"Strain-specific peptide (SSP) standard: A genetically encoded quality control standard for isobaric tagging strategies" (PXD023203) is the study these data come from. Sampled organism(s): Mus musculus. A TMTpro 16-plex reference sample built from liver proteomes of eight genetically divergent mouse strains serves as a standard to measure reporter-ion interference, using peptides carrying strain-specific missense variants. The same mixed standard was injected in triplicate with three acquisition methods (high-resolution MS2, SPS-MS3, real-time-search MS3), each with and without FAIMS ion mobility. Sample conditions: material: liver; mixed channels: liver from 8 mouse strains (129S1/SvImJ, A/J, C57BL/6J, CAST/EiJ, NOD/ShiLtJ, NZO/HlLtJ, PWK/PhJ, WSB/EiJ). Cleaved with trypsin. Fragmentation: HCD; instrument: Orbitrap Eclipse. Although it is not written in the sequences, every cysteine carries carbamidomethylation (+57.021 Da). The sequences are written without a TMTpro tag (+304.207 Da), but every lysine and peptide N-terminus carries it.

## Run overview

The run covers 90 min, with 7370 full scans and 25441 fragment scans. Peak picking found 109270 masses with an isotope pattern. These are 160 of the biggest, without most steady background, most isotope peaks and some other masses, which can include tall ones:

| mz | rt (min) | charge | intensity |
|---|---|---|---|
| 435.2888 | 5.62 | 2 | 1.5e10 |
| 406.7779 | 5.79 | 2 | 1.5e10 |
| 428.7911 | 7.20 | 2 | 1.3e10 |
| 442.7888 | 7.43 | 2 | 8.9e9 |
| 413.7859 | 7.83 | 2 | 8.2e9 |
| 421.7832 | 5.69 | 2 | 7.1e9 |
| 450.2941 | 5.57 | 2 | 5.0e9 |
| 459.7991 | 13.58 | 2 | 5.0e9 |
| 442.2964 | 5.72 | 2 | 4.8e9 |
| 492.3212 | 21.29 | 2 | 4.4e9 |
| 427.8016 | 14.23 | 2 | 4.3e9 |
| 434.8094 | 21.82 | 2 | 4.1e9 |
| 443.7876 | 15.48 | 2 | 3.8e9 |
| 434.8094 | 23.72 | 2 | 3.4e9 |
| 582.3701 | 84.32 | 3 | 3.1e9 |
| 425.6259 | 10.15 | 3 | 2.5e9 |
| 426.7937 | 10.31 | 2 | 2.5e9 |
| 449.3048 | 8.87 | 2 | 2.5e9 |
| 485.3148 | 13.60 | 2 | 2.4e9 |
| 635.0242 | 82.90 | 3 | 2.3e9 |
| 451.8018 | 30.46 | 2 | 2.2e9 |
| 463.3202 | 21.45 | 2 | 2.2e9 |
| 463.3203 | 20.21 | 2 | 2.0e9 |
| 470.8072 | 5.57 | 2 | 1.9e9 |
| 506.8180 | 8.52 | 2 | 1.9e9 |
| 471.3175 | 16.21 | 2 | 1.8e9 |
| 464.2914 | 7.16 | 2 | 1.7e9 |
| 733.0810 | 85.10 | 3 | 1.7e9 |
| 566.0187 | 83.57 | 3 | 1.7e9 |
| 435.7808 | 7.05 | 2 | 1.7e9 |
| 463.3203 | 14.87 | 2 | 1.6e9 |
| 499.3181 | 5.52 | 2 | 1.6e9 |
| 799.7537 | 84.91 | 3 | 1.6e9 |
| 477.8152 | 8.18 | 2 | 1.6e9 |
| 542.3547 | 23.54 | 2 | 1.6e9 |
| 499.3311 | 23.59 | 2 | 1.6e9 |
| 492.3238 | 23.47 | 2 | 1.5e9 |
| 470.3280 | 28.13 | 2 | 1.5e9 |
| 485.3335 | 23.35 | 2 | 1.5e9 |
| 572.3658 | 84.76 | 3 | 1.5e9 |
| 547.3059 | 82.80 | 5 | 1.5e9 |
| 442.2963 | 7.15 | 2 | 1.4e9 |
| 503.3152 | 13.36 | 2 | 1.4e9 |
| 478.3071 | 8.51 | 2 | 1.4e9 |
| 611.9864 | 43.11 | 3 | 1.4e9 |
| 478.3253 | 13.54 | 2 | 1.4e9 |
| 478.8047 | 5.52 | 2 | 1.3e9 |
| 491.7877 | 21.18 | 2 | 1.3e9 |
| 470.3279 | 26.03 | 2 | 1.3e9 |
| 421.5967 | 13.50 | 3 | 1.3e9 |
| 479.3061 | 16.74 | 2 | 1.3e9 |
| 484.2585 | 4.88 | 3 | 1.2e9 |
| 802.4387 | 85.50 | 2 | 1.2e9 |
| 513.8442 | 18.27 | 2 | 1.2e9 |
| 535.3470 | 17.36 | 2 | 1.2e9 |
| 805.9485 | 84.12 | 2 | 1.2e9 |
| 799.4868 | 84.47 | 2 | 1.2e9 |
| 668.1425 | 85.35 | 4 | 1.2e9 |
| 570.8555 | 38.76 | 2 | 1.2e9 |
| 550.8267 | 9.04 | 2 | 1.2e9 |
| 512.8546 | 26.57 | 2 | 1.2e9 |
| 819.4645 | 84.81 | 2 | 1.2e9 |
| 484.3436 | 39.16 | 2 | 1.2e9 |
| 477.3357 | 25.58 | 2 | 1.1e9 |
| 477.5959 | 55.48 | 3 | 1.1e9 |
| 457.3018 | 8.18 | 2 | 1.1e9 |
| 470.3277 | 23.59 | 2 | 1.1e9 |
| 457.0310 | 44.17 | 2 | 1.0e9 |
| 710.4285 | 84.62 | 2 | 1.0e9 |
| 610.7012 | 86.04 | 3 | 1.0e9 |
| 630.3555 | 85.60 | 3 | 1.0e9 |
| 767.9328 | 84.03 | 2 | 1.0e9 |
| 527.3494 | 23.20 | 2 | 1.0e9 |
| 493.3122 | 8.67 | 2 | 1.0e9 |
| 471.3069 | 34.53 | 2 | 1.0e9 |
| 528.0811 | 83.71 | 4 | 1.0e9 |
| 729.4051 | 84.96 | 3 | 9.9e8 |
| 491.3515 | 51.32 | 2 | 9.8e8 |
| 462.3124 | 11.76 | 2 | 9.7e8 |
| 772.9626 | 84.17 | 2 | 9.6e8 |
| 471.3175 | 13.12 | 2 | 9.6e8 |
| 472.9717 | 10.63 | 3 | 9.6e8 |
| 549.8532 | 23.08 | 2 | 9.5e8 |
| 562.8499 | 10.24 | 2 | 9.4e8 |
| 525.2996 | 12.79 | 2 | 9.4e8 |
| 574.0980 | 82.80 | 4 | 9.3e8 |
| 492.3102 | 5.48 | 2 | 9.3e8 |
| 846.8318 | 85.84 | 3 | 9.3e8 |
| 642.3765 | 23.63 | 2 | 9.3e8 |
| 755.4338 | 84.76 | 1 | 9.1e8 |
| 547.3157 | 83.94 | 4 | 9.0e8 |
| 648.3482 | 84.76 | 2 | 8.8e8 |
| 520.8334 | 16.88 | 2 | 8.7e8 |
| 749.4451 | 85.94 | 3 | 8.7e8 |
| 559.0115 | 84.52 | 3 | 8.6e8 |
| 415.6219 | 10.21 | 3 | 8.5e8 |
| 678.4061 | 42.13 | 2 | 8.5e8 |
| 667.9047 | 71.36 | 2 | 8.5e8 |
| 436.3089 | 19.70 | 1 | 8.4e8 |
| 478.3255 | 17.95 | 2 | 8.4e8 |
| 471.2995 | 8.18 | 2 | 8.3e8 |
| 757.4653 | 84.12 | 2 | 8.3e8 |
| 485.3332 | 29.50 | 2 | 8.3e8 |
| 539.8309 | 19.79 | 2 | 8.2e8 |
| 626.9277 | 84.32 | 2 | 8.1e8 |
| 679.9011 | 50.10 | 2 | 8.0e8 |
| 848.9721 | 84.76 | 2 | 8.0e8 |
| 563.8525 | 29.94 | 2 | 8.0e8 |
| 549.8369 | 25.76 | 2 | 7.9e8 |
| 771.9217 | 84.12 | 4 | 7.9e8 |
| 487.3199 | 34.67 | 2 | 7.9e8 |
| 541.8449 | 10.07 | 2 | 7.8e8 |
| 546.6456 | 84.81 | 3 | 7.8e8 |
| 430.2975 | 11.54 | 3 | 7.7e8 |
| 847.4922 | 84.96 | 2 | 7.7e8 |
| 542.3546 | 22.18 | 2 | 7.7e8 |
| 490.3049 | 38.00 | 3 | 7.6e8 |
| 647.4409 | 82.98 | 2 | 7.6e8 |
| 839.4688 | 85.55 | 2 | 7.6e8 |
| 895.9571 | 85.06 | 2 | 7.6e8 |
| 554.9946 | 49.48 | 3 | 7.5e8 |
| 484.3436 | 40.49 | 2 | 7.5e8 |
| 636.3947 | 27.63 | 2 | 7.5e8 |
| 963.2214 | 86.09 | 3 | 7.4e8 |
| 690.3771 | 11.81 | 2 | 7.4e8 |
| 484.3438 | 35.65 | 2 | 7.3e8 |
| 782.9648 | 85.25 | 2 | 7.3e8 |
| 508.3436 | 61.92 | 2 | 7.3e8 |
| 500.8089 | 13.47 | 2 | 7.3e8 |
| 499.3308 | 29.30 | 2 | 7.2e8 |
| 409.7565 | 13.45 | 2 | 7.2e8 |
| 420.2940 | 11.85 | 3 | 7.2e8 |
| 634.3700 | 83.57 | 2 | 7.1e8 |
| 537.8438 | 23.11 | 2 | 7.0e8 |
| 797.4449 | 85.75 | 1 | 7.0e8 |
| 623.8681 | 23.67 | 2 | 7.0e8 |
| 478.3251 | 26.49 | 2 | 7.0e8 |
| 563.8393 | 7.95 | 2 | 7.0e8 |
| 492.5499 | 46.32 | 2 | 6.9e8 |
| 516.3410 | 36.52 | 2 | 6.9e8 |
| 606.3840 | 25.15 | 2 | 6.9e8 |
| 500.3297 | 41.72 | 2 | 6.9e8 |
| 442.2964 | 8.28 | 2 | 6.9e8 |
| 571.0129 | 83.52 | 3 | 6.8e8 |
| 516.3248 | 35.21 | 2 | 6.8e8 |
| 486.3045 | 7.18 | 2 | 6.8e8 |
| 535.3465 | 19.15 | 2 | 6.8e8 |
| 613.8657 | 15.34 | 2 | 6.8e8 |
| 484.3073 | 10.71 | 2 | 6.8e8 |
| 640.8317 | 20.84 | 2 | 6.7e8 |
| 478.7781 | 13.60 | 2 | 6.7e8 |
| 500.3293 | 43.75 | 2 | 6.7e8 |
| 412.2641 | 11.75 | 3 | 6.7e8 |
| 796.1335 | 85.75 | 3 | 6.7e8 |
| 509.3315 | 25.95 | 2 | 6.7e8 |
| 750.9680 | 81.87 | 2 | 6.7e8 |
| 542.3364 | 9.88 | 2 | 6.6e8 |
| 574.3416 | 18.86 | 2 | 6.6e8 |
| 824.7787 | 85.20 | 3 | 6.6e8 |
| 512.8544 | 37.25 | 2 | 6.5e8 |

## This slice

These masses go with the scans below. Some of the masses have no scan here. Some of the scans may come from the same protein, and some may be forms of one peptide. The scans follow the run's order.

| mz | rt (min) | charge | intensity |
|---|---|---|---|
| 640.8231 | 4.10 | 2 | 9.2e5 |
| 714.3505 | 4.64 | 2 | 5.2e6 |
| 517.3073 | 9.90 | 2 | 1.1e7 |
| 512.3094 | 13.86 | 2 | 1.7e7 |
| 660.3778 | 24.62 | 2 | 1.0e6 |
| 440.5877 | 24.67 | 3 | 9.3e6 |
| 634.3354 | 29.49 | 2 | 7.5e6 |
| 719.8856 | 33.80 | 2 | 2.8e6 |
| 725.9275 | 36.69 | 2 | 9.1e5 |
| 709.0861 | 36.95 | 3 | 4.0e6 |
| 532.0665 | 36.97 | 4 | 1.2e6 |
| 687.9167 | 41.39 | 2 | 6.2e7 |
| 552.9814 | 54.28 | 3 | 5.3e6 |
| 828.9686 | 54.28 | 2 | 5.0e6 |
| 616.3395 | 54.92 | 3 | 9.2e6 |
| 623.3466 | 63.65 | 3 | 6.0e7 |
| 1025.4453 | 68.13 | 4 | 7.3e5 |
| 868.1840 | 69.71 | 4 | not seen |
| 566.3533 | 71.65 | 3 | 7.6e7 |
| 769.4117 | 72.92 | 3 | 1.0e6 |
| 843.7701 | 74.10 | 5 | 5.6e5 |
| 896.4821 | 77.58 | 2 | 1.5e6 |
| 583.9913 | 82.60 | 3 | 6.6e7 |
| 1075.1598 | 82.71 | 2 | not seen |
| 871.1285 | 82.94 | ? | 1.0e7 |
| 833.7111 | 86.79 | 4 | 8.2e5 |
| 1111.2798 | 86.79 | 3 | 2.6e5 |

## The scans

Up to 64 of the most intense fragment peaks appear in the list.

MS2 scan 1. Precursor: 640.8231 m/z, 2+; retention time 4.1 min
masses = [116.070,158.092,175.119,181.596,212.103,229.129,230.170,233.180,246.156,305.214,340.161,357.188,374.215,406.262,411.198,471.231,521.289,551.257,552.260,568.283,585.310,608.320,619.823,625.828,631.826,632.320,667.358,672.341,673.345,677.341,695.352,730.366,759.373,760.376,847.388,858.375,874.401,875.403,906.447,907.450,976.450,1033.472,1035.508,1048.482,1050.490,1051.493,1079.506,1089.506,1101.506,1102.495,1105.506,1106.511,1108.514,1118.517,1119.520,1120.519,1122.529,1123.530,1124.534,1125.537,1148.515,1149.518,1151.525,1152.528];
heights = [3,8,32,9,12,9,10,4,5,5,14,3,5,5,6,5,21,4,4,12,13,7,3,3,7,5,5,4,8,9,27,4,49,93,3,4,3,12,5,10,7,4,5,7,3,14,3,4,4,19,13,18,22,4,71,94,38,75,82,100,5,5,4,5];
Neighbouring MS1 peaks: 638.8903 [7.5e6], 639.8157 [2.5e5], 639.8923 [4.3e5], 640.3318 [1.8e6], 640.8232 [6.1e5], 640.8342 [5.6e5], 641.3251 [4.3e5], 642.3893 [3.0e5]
Peptide candidates:
* TDSSPNQAR selected as M+1 (possible, 50%)
* TDSSPN(deam)QAR (unlikely, 30%)
The 1 Da shift has two readings: isotope or deamidation.
From: Polypyrimidine tract-binding protein 1 (Ptbp1, P17225), if the peptide is right
Assignments for the first candidate:
- 175.119: y1
- 246.156: y2
- 374.215: y3
- 585.310: y5
- 672.341: y6
- 759.373: y7
- 874.401: y8
- 406.262: b1
- 521.289: b2
- 608.320: b3
- 695.352: b4
- 906.447: b6
- 158.092: y1-NH3
- 229.129: y2-NH3
- 357.188: y3-NH3
- 471.231: y4-NH3
- 568.283: y5-NH3
- 677.341: b4-H2O
- 667.358: a4
- 340.161: internal-PNQ
- 411.198: internal-PNQA
- 305.214: cleaved tag
- 673.345: y6 isotope
- 760.376: y7 isotope
- 875.403: y8 isotope
- 907.450: b6 isotope

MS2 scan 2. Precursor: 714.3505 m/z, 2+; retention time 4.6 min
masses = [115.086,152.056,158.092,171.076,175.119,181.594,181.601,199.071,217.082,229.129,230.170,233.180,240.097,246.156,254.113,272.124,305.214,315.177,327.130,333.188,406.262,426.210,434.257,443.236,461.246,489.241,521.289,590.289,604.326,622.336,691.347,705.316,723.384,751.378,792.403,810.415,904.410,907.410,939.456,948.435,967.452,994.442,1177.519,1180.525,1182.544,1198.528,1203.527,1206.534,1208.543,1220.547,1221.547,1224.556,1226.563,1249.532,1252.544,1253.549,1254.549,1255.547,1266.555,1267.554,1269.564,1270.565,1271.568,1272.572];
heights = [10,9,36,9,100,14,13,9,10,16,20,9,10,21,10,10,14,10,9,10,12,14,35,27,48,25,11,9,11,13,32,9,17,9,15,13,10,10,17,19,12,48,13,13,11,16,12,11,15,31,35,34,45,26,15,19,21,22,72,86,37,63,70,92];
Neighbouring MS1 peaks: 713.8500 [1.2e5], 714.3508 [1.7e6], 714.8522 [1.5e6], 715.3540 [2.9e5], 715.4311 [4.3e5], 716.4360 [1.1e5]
Peptide candidates:
* ESTTS(fo)EQSAR (possible, 60%)
* ESTTSEQS(fo)AR (unlikely, 10%)
* ESTT(fo)SEQSAR (unlikely, 5%)
These differ only in where the modification sits.
From: ATP synthase F(1) complex subunit gamma, mitochondrial (Atp5f1c, Q91VR2), if the peptide is right
Assignments for the first candidate:
- 175.119: y1
- 246.156: y2
- 333.188: y3
- 461.246: y4
- 590.289: y5
- 705.316: y6
- 907.410: y8
- 994.442: y9
- 434.257: b1
- 521.289: b2
- 622.336: b3
- 723.384: b4
- 967.452: b6
- 1182.544: b8
- 158.092: y1-NH3
- 229.129: y2-NH3
- 315.177: y3-H2O
- 443.236: y4-H2O
- 604.326: b3-H2O
- 406.262: a1
- 939.456: a6
- 305.214: cleaved tag

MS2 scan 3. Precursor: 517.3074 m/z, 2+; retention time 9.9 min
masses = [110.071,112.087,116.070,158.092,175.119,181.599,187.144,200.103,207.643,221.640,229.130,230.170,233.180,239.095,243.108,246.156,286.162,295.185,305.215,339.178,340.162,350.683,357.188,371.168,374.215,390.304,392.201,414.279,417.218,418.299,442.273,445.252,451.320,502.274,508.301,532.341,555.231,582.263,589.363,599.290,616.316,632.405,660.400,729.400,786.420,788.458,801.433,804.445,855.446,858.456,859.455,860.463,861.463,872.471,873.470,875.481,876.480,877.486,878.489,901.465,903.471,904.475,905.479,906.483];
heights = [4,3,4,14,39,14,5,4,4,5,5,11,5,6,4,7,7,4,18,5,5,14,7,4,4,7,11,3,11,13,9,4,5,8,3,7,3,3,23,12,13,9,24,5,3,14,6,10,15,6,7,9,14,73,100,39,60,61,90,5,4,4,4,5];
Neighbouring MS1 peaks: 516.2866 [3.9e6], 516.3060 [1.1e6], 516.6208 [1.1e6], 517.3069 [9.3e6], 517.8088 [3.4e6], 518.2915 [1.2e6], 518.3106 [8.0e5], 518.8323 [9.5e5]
Peptide candidates:
* LNGAQAR (confident, 99%)
From: Enoyl-CoA hydratase domain-containing protein 2, mitochondrial (Echdc2, Q3TLP5)
Assignments:
- 175.119: y1
- 246.156: y2
- 374.215: y3
- 445.252: y4
- 502.274: y5
- 616.316: y6
- 418.299: b1
- 532.341: b2
- 589.363: b3
- 660.400: b4
- 788.458: b5
- 158.092: y1-NH3
- 229.130: y2-NH3
- 357.188: y3-NH3
- 599.290: y6-NH3
- 390.304: a1
- 632.405: a4
- 508.301: p-H2O 2+
- 243.108: internal-NGA
- 371.168: internal-NGAQ
- 112.087: Imm-R-NH3
- 305.215: cleaved tag

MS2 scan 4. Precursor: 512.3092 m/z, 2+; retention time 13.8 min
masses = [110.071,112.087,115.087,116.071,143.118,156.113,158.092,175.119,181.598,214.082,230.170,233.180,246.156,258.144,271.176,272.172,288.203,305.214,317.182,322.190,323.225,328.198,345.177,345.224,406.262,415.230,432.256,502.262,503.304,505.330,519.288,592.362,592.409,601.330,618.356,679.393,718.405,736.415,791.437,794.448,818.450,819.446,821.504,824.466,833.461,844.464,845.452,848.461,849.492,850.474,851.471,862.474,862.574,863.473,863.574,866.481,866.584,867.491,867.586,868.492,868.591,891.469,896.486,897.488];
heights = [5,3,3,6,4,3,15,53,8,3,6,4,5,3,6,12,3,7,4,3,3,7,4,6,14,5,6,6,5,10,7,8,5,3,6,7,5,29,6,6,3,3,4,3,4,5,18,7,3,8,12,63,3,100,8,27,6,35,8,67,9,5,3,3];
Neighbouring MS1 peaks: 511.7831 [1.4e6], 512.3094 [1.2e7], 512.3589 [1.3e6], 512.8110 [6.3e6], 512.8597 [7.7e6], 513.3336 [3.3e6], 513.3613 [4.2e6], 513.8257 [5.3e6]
Peptide candidates:
* TVSSGLR (confident, 99%)
From: Kynurenine/alpha-aminoadipate aminotransferase, mitochondrial (Aadat, Q9WVM8)
Assignments:
- 175.119: y1
- 288.203: y2
- 345.224: y3
- 432.256: y4
- 519.288: y5
- 618.356: y6
- 406.262: b1
- 505.330: b2
- 592.362: b3
- 679.393: b4
- 736.415: b5
- 849.492: b6
- 158.092: y1-NH3
- 271.176: y2-NH3
- 328.198: y3-NH3
- 415.230: y4-NH3
- 502.262: y5-NH3
- 601.330: y6-NH3
- 718.405: b5-H2O
- 821.504: a6
- 503.304: p-H2O 2+
- 258.144: internal-SGL
- 345.177: internal-SSGL
- 112.087: Imm-R-NH3
- 305.214: cleaved tag

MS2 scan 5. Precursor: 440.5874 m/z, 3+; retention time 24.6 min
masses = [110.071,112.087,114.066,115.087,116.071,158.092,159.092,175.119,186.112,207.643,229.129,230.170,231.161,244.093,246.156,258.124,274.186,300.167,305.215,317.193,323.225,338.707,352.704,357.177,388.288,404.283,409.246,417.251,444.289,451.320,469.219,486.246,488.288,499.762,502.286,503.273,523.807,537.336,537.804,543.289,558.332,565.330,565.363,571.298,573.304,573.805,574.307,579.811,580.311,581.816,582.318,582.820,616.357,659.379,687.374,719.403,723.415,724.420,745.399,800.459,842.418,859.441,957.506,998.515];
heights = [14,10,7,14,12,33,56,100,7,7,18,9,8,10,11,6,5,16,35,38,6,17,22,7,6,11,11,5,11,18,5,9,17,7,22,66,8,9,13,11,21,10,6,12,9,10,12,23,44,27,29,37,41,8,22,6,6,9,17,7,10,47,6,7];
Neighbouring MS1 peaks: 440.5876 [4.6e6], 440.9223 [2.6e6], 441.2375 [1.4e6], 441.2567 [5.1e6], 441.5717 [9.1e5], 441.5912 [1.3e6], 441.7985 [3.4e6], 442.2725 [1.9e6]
Peptide candidates:
* RNELWAAR (confident, 99%)
From: Probable D-lactate dehydrogenase, mitochondrial (Ldhd, Q7TNG8)
Assignments:
- 175.119: y1
- 246.156: y2
- 317.193: y3
- 503.273: y4
- 616.357: y5
- 745.399: y6
- 859.441: y7
- 231.161: b1 2+
- 352.704: b3 2+
- 409.246: b4 2+
- 502.286: b5 2+
- 537.804: b6 2+
- 158.092: y1-NH3
- 229.129: y2-NH3
- 300.167: y3-NH3
- 486.246: y4-NH3
- 842.418: y7-NH3
- 558.332: b2-NH3
- 687.374: b3-NH3
- 800.459: b4-NH3
- 244.093: internal-NE
- 258.124: internal-WA
- 357.177: internal-NEL
- 112.087: Imm-R-NH3
- 159.092: Imm-W
- 305.215: cleaved tag

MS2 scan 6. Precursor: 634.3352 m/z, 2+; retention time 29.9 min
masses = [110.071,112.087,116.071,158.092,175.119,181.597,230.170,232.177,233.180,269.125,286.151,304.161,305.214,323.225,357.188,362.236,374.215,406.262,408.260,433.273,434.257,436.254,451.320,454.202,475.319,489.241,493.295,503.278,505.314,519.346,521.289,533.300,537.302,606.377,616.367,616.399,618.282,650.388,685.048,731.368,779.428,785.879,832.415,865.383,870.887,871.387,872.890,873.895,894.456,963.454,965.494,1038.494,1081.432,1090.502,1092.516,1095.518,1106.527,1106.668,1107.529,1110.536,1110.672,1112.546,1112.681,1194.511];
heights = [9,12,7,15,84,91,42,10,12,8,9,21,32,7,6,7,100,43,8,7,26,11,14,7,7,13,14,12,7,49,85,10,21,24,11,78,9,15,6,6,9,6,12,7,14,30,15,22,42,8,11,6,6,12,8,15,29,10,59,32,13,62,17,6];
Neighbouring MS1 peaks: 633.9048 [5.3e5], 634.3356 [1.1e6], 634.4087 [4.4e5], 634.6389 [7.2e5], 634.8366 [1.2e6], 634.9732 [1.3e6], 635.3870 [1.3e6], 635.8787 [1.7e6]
Peptide candidates:
* MTLEDAQR (confident, 99%)
From: Kynurenine formamidase (Afmid, Q8K4H1)
Assignments:
- 175.119: y1
- 374.215: y3
- 489.241: y4
- 618.282: y5
- 731.368: y6
- 832.415: y7
- 436.254: b1
- 537.302: b2
- 650.388: b3
- 779.428: b4
- 894.456: b5
- 965.494: b6
- 158.092: y1-NH3
- 286.151: y2-NH3
- 357.188: y3-NH3
- 408.260: a1
- 112.087: Imm-R-NH3
- 305.214: cleaved tag

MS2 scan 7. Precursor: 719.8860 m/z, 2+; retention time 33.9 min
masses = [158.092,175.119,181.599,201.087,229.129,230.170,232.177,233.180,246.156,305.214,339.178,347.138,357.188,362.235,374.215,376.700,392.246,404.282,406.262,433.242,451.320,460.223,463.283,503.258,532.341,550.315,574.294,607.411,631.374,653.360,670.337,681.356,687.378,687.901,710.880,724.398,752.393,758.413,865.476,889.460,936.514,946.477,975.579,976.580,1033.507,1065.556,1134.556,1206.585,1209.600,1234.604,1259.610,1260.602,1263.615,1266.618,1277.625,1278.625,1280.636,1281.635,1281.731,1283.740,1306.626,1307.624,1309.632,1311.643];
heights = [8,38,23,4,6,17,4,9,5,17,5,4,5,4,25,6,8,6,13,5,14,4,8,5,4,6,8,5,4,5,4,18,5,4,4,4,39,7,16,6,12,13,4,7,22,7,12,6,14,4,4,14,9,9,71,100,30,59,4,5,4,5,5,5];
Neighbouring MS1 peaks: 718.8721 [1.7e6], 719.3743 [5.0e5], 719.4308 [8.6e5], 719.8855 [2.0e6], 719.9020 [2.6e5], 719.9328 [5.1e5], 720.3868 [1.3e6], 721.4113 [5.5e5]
Peptide candidates:
* TSGMALAEQAR (confident, 99%)
From: Glycerate kinase (Glyctk, Q8QZY2)
Assignments:
- 175.119: y1
- 246.156: y2
- 374.215: y3
- 503.258: y4
- 574.294: y5
- 687.378: y6
- 758.413: y7
- 889.460: y8
- 946.477: y9
- 1033.507: y10
- 406.262: b1
- 550.315: b3
- 681.356: b4
- 752.393: b5
- 865.476: b6
- 936.514: b7
- 1065.556: b8
- 158.092: y1-NH3
- 229.129: y2-NH3
- 357.188: y3-NH3
- 653.360: a4
- 724.398: a5
- 710.880: p-H2O 2+
- 347.138: internal-SGMA
- 305.214: cleaved tag

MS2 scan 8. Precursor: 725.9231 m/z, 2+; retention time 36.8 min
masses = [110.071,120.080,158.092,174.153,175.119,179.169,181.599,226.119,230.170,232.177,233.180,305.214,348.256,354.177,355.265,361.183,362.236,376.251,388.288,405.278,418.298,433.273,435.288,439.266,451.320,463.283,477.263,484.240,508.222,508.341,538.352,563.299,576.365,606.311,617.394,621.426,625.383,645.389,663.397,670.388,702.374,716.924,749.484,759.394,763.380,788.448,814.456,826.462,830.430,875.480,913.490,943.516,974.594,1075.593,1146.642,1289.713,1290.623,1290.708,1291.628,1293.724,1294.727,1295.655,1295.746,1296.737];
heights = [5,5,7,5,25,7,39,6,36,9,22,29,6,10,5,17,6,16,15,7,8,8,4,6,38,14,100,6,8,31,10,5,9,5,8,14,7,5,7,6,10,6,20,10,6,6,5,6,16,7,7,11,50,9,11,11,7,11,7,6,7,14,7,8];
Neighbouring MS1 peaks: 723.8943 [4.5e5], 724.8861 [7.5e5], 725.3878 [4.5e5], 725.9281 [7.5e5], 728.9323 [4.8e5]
Peptide candidates:
* ASISYSSK (confident, 99%)
From: Coagulation factor IX (F9, P16294)
Assignments:
- 451.320: y1
- 538.352: y2
- 625.383: y3
- 788.448: y4
- 875.480: y5
- 1075.593: y7
- 376.251: b1
- 463.283: b2
- 576.365: b3
- 663.397: b4
- 826.462: b5
- 913.490: b6
- 645.389: b4-H2O
- 348.256: a1
- 435.288: a2
- 716.924: p-H2O 2+
- 305.214: cleaved tag

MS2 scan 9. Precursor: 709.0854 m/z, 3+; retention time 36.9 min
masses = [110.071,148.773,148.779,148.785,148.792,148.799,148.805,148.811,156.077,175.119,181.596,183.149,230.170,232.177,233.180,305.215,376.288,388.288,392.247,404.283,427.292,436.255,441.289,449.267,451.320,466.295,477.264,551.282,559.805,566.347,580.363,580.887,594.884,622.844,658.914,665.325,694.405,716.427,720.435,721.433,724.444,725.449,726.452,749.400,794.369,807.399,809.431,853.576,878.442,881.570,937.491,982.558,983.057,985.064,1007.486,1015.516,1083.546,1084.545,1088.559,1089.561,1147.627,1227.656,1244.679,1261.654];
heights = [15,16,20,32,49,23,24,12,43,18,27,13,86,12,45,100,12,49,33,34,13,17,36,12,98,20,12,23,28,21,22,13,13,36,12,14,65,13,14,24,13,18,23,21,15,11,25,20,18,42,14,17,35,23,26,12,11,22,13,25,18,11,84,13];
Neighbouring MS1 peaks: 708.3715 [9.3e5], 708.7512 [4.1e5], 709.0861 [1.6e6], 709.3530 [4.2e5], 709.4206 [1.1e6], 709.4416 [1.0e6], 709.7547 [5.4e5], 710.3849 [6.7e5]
Peptide candidates:
* SGKPPLQN(deam)NEK (confident, 99%)
From: ATP-binding cassette sub-family D member 3 (Abcd3, P55096)
Assignments:
- 451.320: y1
- 580.363: y2
- 694.405: y3
- 809.431: y4
- 937.491: y5
- 1147.627: y7
- 1244.679: y8
- 622.844: y8 2+
- 392.247: b1
- 449.267: b2
- 881.570: b3
- 441.289: b3 2+
- 594.884: b6 2+
- 658.914: b7 2+
- 716.427: b8 2+
- 1227.656: y8-NH3
- 853.576: a3
- 436.255: internal-PPLQ
- 551.282: internal-PPLQN(deam)
- 665.325: internal-PPLQN(deam)N
- 305.215: cleaved tag

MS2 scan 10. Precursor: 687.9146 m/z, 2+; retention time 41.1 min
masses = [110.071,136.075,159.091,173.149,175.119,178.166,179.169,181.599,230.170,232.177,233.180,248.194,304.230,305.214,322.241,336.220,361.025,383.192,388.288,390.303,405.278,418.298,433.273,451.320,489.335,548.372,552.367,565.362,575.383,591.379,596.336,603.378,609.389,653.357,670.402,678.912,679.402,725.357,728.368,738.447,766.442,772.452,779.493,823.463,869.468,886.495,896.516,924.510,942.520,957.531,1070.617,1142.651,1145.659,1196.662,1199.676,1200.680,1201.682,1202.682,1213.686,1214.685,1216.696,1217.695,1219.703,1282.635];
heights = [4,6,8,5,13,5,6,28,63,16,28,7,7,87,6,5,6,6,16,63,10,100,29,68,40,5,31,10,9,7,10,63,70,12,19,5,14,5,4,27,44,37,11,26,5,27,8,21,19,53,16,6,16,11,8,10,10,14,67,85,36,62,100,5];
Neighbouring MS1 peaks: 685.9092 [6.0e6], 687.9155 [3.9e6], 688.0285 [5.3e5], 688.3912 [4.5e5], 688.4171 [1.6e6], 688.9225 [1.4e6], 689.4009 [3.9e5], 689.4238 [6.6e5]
Peptide candidates:
* QYGLGTK (confident, 99%)
From: Peroxisomal membrane protein 11C (Pex11g, Q6P6M5)
Assignments:
- 451.320: y1
- 552.367: y2
- 609.389: y3
- 779.493: y5
- 433.273: b1
- 596.336: b2
- 653.357: b3
- 766.442: b4
- 823.463: b5
- 924.510: b6
- 591.379: y3-H2O
- 405.278: a1
- 738.447: a4
- 896.516: a6
- 678.912: p-H2O 2+
- 679.402: p-NH3 2+
- 136.075: Imm-Y
- 305.214: cleaved tag

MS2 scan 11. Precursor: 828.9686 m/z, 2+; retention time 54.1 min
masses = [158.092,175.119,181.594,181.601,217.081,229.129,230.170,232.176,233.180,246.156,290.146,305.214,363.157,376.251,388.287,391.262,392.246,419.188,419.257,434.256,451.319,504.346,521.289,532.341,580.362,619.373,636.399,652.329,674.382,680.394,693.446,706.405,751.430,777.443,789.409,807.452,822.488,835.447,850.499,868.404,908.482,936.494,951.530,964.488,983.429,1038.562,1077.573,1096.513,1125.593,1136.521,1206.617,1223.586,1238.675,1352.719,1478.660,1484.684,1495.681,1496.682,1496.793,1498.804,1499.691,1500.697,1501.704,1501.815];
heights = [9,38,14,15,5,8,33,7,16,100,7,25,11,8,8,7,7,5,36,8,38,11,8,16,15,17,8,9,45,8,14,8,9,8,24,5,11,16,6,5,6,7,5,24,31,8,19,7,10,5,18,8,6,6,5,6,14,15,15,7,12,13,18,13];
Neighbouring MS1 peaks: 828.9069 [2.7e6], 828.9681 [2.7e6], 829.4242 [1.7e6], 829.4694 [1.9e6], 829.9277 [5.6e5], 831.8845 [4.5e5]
Peptide candidates:
* NLSSEELEK (confident, 99%)
From: Kynurenine formamidase (Afmid, Q8K4H1)
Assignments:
- 451.319: y1
- 580.362: y2
- 693.446: y3
- 822.488: y4
- 951.530: y5
- 1038.562: y6
- 1125.593: y7
- 1238.675: y8
- 419.257: b1
- 532.341: b2
- 619.373: b3
- 706.405: b4
- 835.447: b5
- 964.488: b6
- 1077.573: b7
- 1206.617: b8
- 391.262: a1
- 504.346: a2
- 807.452: a5
- 936.494: a6
- 305.214: cleaved tag

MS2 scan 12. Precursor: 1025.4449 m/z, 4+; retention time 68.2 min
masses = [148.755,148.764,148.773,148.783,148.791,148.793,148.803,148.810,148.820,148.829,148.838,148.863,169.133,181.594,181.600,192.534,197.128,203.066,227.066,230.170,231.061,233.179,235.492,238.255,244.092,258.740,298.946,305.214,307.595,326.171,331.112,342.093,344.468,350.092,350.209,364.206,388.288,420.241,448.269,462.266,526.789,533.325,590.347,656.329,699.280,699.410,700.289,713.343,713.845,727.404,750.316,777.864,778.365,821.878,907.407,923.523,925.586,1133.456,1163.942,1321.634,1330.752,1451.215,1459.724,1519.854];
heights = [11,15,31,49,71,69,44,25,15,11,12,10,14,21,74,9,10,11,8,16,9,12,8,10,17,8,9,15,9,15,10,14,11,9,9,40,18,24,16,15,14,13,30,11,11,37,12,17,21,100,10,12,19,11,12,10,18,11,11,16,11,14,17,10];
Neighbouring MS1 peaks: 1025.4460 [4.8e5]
Peptide candidates:
* DLGHPVEEEDESGDQEDDDDEIDDGDKDQDI selected as M+2 (probable, 90%)
From: General vesicular transport factor p115 (Uso1, Q9Z1Z0)
Assignments:
- 420.241: b1
- 533.325: b2
- 590.347: b3
- 727.404: b4
- 364.206: b4 2+
- 923.523: b6
- 462.266: b6 2+
- 526.789: b7 2+
- 713.343: b10 2+
- 777.864: b11 2+
- 907.407: b14 2+
- 699.410: a4
- 326.171: internal-PVE
- 699.280: internal-PVEEED
- 305.214: cleaved tag
- 700.289: internal-PVEEED isotope
- 713.845: b10 2+ isotope
- 778.365: b11 2+ isotope

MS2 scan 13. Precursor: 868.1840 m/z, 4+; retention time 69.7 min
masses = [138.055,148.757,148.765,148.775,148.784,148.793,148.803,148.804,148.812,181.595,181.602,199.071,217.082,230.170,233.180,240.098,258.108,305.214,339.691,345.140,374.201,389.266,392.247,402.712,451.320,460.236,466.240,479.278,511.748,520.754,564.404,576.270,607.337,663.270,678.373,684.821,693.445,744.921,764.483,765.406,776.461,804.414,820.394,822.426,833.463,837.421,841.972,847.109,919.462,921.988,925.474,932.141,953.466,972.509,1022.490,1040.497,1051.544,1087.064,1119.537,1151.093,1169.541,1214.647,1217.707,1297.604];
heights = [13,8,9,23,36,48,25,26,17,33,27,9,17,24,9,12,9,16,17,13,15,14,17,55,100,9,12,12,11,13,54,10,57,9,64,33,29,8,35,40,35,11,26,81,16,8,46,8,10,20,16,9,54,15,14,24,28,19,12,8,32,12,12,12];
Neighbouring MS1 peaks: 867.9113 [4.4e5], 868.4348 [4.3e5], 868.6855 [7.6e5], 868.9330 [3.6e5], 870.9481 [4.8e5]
Peptide candidates:
* SSQASGMSEQASATCPPRDPEQVAELK (confident, 99%)
From: General vesicular transport factor p115 (Uso1, Q9Z1Z0)
Assignments:
- 451.320: y1
- 564.404: y2
- 693.445: y3
- 764.483: y4
- 1217.707: y8
- 744.921: y10 2+
- 841.972: y12 2+
- 921.988: y13 2+
- 972.509: y14 2+
- 1051.544: y16 2+
- 1087.064: y17 2+
- 1151.093: y18 2+
- 392.247: b1
- 479.278: b2
- 607.337: b3
- 678.373: b4
- 765.406: b5
- 822.426: b6
- 953.466: b7
- 1040.497: b8
- 1169.541: b9
- 1297.604: b10
- 833.463: y12-NH3 2+
- 804.414: b6-H2O
- 1022.490: b8-H2O
- 925.474: a7
- 199.071: internal-SE-H2O
- 217.082: internal-SE
- 240.098: internal-EQ-H2O
- 258.108: internal-EQ
- 345.140: internal-SEQ
- 466.240: internal-PPRD
- 305.214: cleaved tag

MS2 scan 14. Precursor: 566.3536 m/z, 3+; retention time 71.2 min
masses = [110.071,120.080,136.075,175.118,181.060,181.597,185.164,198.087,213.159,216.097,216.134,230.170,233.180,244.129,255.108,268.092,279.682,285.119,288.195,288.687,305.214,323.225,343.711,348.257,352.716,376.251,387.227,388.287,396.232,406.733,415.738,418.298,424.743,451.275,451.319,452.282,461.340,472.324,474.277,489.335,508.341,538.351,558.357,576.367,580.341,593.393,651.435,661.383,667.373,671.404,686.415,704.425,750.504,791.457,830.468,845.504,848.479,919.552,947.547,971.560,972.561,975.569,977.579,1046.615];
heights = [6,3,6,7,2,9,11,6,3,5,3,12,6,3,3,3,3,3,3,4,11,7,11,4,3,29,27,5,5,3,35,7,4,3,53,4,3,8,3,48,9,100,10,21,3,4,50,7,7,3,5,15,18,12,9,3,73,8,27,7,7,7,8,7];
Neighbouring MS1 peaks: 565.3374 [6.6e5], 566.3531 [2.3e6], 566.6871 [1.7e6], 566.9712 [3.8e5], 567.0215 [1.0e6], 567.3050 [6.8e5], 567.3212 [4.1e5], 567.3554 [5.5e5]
Peptide candidates:
* AISQSGVVISK (confident, 99%)
From: Carboxylesterase 3A (Ces3a, Q63880)
Assignments:
- 451.319: y1
- 538.351: y2
- 651.435: y3
- 750.504: y4
- 376.251: b1
- 489.335: b2
- 576.367: b3
- 704.425: b4
- 791.457: b5
- 848.479: b6
- 947.547: b7
- 1046.615: b8
- 558.357: b3-H2O
- 686.415: b4-H2O
- 830.468: b6-H2O
- 348.257: a1
- 461.340: a2
- 919.552: a7
- 185.164: internal-VI-CO
- 198.087: internal-SQ-H2O
- 213.159: internal-VI
- 216.097: internal-SQ
- 244.129: internal-SGV
- 305.214: cleaved tag

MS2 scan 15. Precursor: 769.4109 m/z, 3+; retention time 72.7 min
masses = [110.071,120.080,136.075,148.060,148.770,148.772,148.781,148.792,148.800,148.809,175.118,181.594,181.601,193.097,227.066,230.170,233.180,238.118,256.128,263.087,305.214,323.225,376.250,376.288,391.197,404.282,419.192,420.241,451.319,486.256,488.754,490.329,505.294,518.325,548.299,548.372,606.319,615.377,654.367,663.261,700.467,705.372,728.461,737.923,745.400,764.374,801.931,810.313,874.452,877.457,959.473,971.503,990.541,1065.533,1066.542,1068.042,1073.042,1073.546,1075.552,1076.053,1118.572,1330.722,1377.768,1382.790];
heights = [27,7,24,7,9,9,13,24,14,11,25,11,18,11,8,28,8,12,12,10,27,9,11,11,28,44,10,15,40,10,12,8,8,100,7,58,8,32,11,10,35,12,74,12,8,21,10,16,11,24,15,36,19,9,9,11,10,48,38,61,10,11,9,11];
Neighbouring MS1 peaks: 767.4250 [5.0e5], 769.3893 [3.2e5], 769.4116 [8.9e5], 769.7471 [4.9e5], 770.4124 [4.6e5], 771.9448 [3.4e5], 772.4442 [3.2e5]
Peptide candidates:
* AEAERDVLFPGYTHLQR (confident, 99%)
From: Argininosuccinate lyase (Asl, Q91YI0)
Assignments:
- 175.118: y1
- 654.367: y5
- 874.452: y7
- 971.503: y8
- 486.256: y8 2+
- 1118.572: y9
- 1330.722: y11
- 376.250: b1
- 505.294: b2
- 705.372: b4
- 488.754: b6 2+
- 745.400: b11 2+
- 877.457: b13 2+
- 959.473: b6-NH3
- 419.192: internal-PGYT
- 110.071: Imm-H
- 120.080: Imm-F
- 136.075: Imm-Y
- 305.214: cleaved tag

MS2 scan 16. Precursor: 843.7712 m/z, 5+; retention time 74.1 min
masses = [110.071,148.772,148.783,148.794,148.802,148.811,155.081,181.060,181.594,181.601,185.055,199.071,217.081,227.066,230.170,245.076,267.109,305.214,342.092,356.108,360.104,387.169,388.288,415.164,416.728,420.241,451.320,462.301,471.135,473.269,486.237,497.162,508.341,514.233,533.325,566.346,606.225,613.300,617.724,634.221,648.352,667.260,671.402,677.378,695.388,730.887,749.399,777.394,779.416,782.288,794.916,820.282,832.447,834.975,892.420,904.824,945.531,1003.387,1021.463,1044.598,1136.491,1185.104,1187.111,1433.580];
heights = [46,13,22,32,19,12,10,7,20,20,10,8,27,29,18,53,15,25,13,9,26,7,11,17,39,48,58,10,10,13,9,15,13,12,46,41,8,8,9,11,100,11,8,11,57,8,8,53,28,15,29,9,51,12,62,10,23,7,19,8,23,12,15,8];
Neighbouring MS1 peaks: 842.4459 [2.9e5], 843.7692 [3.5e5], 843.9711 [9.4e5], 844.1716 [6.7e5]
Peptide candidates:
* DLDEDEDEDEDDVGEHEDDHPGMEVVLHEDK (confident, 99%)
From: 116 kDa U5 small nuclear ribonucleoprotein component (Eftud2, O08810)
Assignments:
- 451.320: y1
- 566.346: y2
- 695.388: y3
- 832.447: y4
- 416.728: y4 2+
- 945.531: y5
- 473.269: y5 2+
- 1044.598: y6
- 730.887: y10 2+
- 779.416: y11 2+
- 420.241: b1
- 533.325: b2
- 648.352: b3
- 777.394: b4
- 892.420: b5
- 1021.463: b6
- 1136.491: b7
- 677.378: y3-H2O
- 749.399: a4
- 155.081: internal-PG
- 217.081: internal-DE-CO
- 227.066: internal-DE-H2O
- 245.076: internal-DE
- 267.109: internal-EH
- 342.092: internal-DED-H2O
- 360.104: internal-DED
- 415.164: internal-PGME
- 497.162: internal-HEDD
- 514.233: internal-PGMEV
- 613.300: internal-PGMEVV
- 110.071: Imm-H
- 305.214: cleaved tag

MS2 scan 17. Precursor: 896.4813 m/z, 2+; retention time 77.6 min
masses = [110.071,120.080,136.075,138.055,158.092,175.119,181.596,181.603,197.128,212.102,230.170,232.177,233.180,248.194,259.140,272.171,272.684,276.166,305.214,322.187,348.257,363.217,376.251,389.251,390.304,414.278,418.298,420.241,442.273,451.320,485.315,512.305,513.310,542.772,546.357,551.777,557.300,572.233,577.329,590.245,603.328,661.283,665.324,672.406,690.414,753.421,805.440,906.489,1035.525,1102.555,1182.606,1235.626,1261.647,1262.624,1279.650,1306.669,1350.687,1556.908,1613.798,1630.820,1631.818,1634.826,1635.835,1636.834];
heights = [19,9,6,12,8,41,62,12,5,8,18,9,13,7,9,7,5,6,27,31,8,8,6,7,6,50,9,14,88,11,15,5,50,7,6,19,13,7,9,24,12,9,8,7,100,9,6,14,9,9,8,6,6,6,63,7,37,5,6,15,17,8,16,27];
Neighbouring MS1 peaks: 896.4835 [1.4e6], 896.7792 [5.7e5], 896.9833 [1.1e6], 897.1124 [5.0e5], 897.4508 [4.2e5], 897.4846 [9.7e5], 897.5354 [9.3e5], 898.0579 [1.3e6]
Peptide candidates:
* HAPFETDISTLTR (confident, 99%)
From: Fructose-1,6-bisphosphatase 1 (Fbp1, Q9QXD6)
Assignments:
- 175.119: y1
- 276.166: y2
- 389.251: y3
- 577.329: y5
- 690.414: y6
- 805.440: y7
- 906.489: y8
- 1035.525: y9
- 1182.606: y10
- 1279.650: y11
- 1350.687: y12
- 442.273: b1
- 513.310: b2
- 1102.555: b7
- 551.777: b7 2+
- 158.092: y1-NH3
- 259.140: y2-NH3
- 672.406: y6-H2O
- 1261.647: y11-H2O
- 1262.624: y11-NH3
- 542.772: b7-H2O 2+
- 414.278: a1
- 485.315: a2
- 590.245: internal-PFETD
- 110.071: Imm-H
- 120.080: Imm-F
- 305.214: cleaved tag

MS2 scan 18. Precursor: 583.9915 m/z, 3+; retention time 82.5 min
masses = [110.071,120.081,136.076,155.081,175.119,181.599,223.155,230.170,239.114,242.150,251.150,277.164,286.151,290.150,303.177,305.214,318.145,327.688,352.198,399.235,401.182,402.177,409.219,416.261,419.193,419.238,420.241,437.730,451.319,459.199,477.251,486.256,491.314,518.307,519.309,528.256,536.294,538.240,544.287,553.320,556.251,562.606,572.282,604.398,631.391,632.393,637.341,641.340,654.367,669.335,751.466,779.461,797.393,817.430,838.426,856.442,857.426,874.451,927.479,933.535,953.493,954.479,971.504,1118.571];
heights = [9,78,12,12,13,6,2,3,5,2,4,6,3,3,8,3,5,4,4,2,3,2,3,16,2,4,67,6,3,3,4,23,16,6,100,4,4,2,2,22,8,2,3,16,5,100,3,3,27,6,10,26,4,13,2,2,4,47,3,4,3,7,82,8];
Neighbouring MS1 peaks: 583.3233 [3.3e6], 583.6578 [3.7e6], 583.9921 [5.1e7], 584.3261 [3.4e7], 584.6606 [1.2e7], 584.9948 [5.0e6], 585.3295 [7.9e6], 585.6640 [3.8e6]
Relative to scan 15, the neutral mass is about 556.26 Da lighter. The peaks in common include that scan's y1, y5, y7, y8, y8 2+ and y9.
Peptide candidates:
* DVLFPGYTHLQR (confident, 99%)
From: Argininosuccinate lyase (Asl, Q91YI0)
Assignments:
- 175.119: y1
- 303.177: y2
- 416.261: y3
- 553.320: y4
- 277.164: y4 2+
- 654.367: y5
- 327.688: y5 2+
- 817.430: y6
- 409.219: y6 2+
- 874.451: y7
- 437.730: y7 2+
- 971.504: y8
- 486.256: y8 2+
- 1118.571: y9
- 420.241: b1
- 519.309: b2
- 632.393: b3
- 779.461: b4
- 933.535: b6
- 286.151: y2-NH3
- 399.235: y3-NH3
- 536.294: y4-NH3
- 637.341: y5-NH3
- 856.442: y7-H2O
- 857.426: y7-NH3
- 953.493: y8-H2O
- 954.479: y8-NH3
- 477.251: y8-H2O 2+
- 491.314: a2
- 604.398: a3
- 751.466: a4
- 155.081: internal-PG
- 223.155: internal-HL-CO
- 239.114: internal-TH
- 242.150: internal-LQ
- 251.150: internal-HL
- 318.145: internal-PGY
- 352.198: internal-THL
- 402.177: internal-YTH
- 419.193: internal-PGYT
- 459.199: internal-GYTH
- 556.251: internal-PGYTH
- 669.335: internal-PGYTHL
- 110.071: Imm-H
- 120.081: Imm-F
- 136.076: Imm-Y
- 305.214: cleaved tag

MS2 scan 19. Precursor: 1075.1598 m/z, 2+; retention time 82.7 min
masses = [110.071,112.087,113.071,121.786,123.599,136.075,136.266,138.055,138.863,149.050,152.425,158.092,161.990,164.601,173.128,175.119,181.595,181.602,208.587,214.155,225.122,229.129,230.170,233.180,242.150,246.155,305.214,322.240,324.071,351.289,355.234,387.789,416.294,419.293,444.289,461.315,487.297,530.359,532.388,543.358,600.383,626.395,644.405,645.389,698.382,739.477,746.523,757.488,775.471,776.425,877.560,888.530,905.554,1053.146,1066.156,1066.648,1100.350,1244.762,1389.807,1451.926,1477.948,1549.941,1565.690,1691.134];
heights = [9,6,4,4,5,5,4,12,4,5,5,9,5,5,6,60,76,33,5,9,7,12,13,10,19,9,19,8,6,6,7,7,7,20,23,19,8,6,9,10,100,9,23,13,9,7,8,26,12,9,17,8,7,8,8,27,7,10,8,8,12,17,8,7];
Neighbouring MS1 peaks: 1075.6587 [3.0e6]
Peptide candidates:
* RVTIMPKDIQLAR (confident, 99%)
From: Histone H3.3 (H3-3a, P84244) (or a close relative)
Assignments:
- 175.119: y1
- 246.155: y2
- 487.297: y4
- 600.383: y5
- 1244.762: y8
- 461.315: b1
- 905.554: b5
- 1549.941: b8
- 775.471: b8 2+
- 158.092: y1-NH3
- 229.129: y2-NH3
- 698.382: y6-NH3
- 543.358: b2-NH3
- 644.405: b3-NH3
- 757.488: b4-NH3
- 888.530: b5-NH3
- 532.388: a2
- 877.560: a5
- 1066.156: p-H2O 2+
- 1066.648: p-NH3 2+
- 214.155: internal-IQ-CO
- 242.150: internal-IQ
- 355.234: internal-IQL
- 530.359: internal-PK
- 645.389: internal-PKD
- 776.425: internal-MPKD
- 112.087: Imm-R-NH3
- 305.214: cleaved tag

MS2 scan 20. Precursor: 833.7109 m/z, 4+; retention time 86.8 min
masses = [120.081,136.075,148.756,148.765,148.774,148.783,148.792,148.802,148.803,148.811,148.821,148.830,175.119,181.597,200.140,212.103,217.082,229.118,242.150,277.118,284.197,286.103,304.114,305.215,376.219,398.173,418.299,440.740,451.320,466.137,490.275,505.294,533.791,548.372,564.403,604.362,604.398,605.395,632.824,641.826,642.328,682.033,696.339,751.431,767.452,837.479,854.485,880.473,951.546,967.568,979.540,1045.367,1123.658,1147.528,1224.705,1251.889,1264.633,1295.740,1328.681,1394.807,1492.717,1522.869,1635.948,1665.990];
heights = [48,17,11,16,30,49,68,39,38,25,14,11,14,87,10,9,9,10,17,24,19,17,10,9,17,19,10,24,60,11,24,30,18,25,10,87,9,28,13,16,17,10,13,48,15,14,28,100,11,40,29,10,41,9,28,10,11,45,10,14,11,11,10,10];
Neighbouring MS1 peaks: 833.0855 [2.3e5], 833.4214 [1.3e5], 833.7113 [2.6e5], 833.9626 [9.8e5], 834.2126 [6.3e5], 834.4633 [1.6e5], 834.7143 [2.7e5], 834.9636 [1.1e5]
Peptide candidates:
* EAVFEVSDTMIAVLQVATGVISTLQIHR (confident, 99%)
From: Argininosuccinate lyase (Asl, Q91YI0)
Assignments:
- 175.119: y1
- 767.452: y6
- 854.485: y7
- 967.568: y8
- 1123.658: y10
- 1224.705: y11
- 1295.740: y12
- 1394.807: y13
- 1522.869: y14
- 1635.948: y15
- 505.294: b2
- 604.362: b3
- 751.431: b4
- 880.473: b5
- 979.540: b6
- 1264.633: b9-H2O
- 951.546: a6
- 217.082: internal-DT
- 229.118: internal-EV
- 242.150: internal-LQ
- 277.118: internal-FE
- 284.197: internal-IAV
- 286.103: internal-SDT-H2O
- 304.114: internal-SDT
- 120.081: Imm-F
- 305.215: cleaved tag

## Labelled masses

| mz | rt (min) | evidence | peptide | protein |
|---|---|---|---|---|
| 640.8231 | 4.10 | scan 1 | TDSSPNQAR selected as M+1 (uncertain) | Ptbp1, if the peptide is right |
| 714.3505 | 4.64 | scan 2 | ESTTS(fo)EQSAR (uncertain) | Atp5f1c, if the peptide is right |
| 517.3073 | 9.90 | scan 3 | LNGAQAR | Echdc2 |
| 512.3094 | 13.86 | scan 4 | TVSSGLR | Aadat |
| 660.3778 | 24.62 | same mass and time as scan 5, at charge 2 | RNELWAAR | Ldhd |
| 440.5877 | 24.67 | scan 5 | RNELWAAR | Ldhd |
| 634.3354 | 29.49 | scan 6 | MTLEDAQR | Afmid |
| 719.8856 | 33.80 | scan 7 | TSGMALAEQAR | Glyctk |
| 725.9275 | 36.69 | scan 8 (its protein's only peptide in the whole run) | ASISYSSK | F9 (rests on one peptide) |
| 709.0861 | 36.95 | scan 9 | SGKPPLQN(deam)NEK | Abcd3 |
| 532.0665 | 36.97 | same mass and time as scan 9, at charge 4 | SGKPPLQN(deam)NEK | Abcd3 |
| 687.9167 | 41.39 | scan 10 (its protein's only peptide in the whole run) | QYGLGTK | Pex11g (rests on one peptide) |
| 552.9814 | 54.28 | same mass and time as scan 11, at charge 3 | NLSSEELEK | Afmid |
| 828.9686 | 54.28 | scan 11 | NLSSEELEK | Afmid |
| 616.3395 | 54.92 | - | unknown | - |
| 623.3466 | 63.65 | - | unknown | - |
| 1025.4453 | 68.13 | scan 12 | DLGHPVEEEDESGDQEDDDDEIDDGDKDQDI selected as M+2 | Uso1 |
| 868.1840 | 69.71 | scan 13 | SSQASGMSEQASATCPPRDPEQVAELK | Uso1 |
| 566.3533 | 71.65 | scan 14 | AISQSGVVISK | Ces3a |
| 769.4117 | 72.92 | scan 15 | AEAERDVLFPGYTHLQR | Asl |
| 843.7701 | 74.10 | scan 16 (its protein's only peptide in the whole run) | DLDEDEDEDEDDVGEHEDDHPGMEVVLHEDK | Eftud2 (rests on one peptide) |
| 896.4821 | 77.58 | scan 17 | HAPFETDISTLTR | Fbp1 |
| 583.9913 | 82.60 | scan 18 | DVLFPGYTHLQR | Asl |
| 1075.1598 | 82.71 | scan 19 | RVTIMPKDIQLAR | H3-3a (or a close relative) |
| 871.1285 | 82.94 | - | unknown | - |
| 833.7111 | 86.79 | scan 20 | EAVFEVSDTMIAVLQVATGVISTLQIHR | Asl |
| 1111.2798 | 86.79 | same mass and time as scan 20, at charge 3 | EAVFEVSDTMIAVLQVATGVISTLQIHR | Asl |

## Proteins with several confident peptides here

- Scans 6 and 11: 2 peptides of Kynurenine formamidase (Afmid, Q8K4H1). These scans cover residues 15-23 and 211-218 of its 305 residues.
- Scans 12 and 13: 2 peptides of General vesicular transport factor p115 (Uso1, Q9Z1Z0). These scans cover residues 765-791 and 929-959 of its 959 residues.
- Scans 15, 18 and 20: 3 peptides of Argininosuccinate lyase (Asl, Q91YI0). These scans cover residues 147-163 and 330-357 of its 464 residues.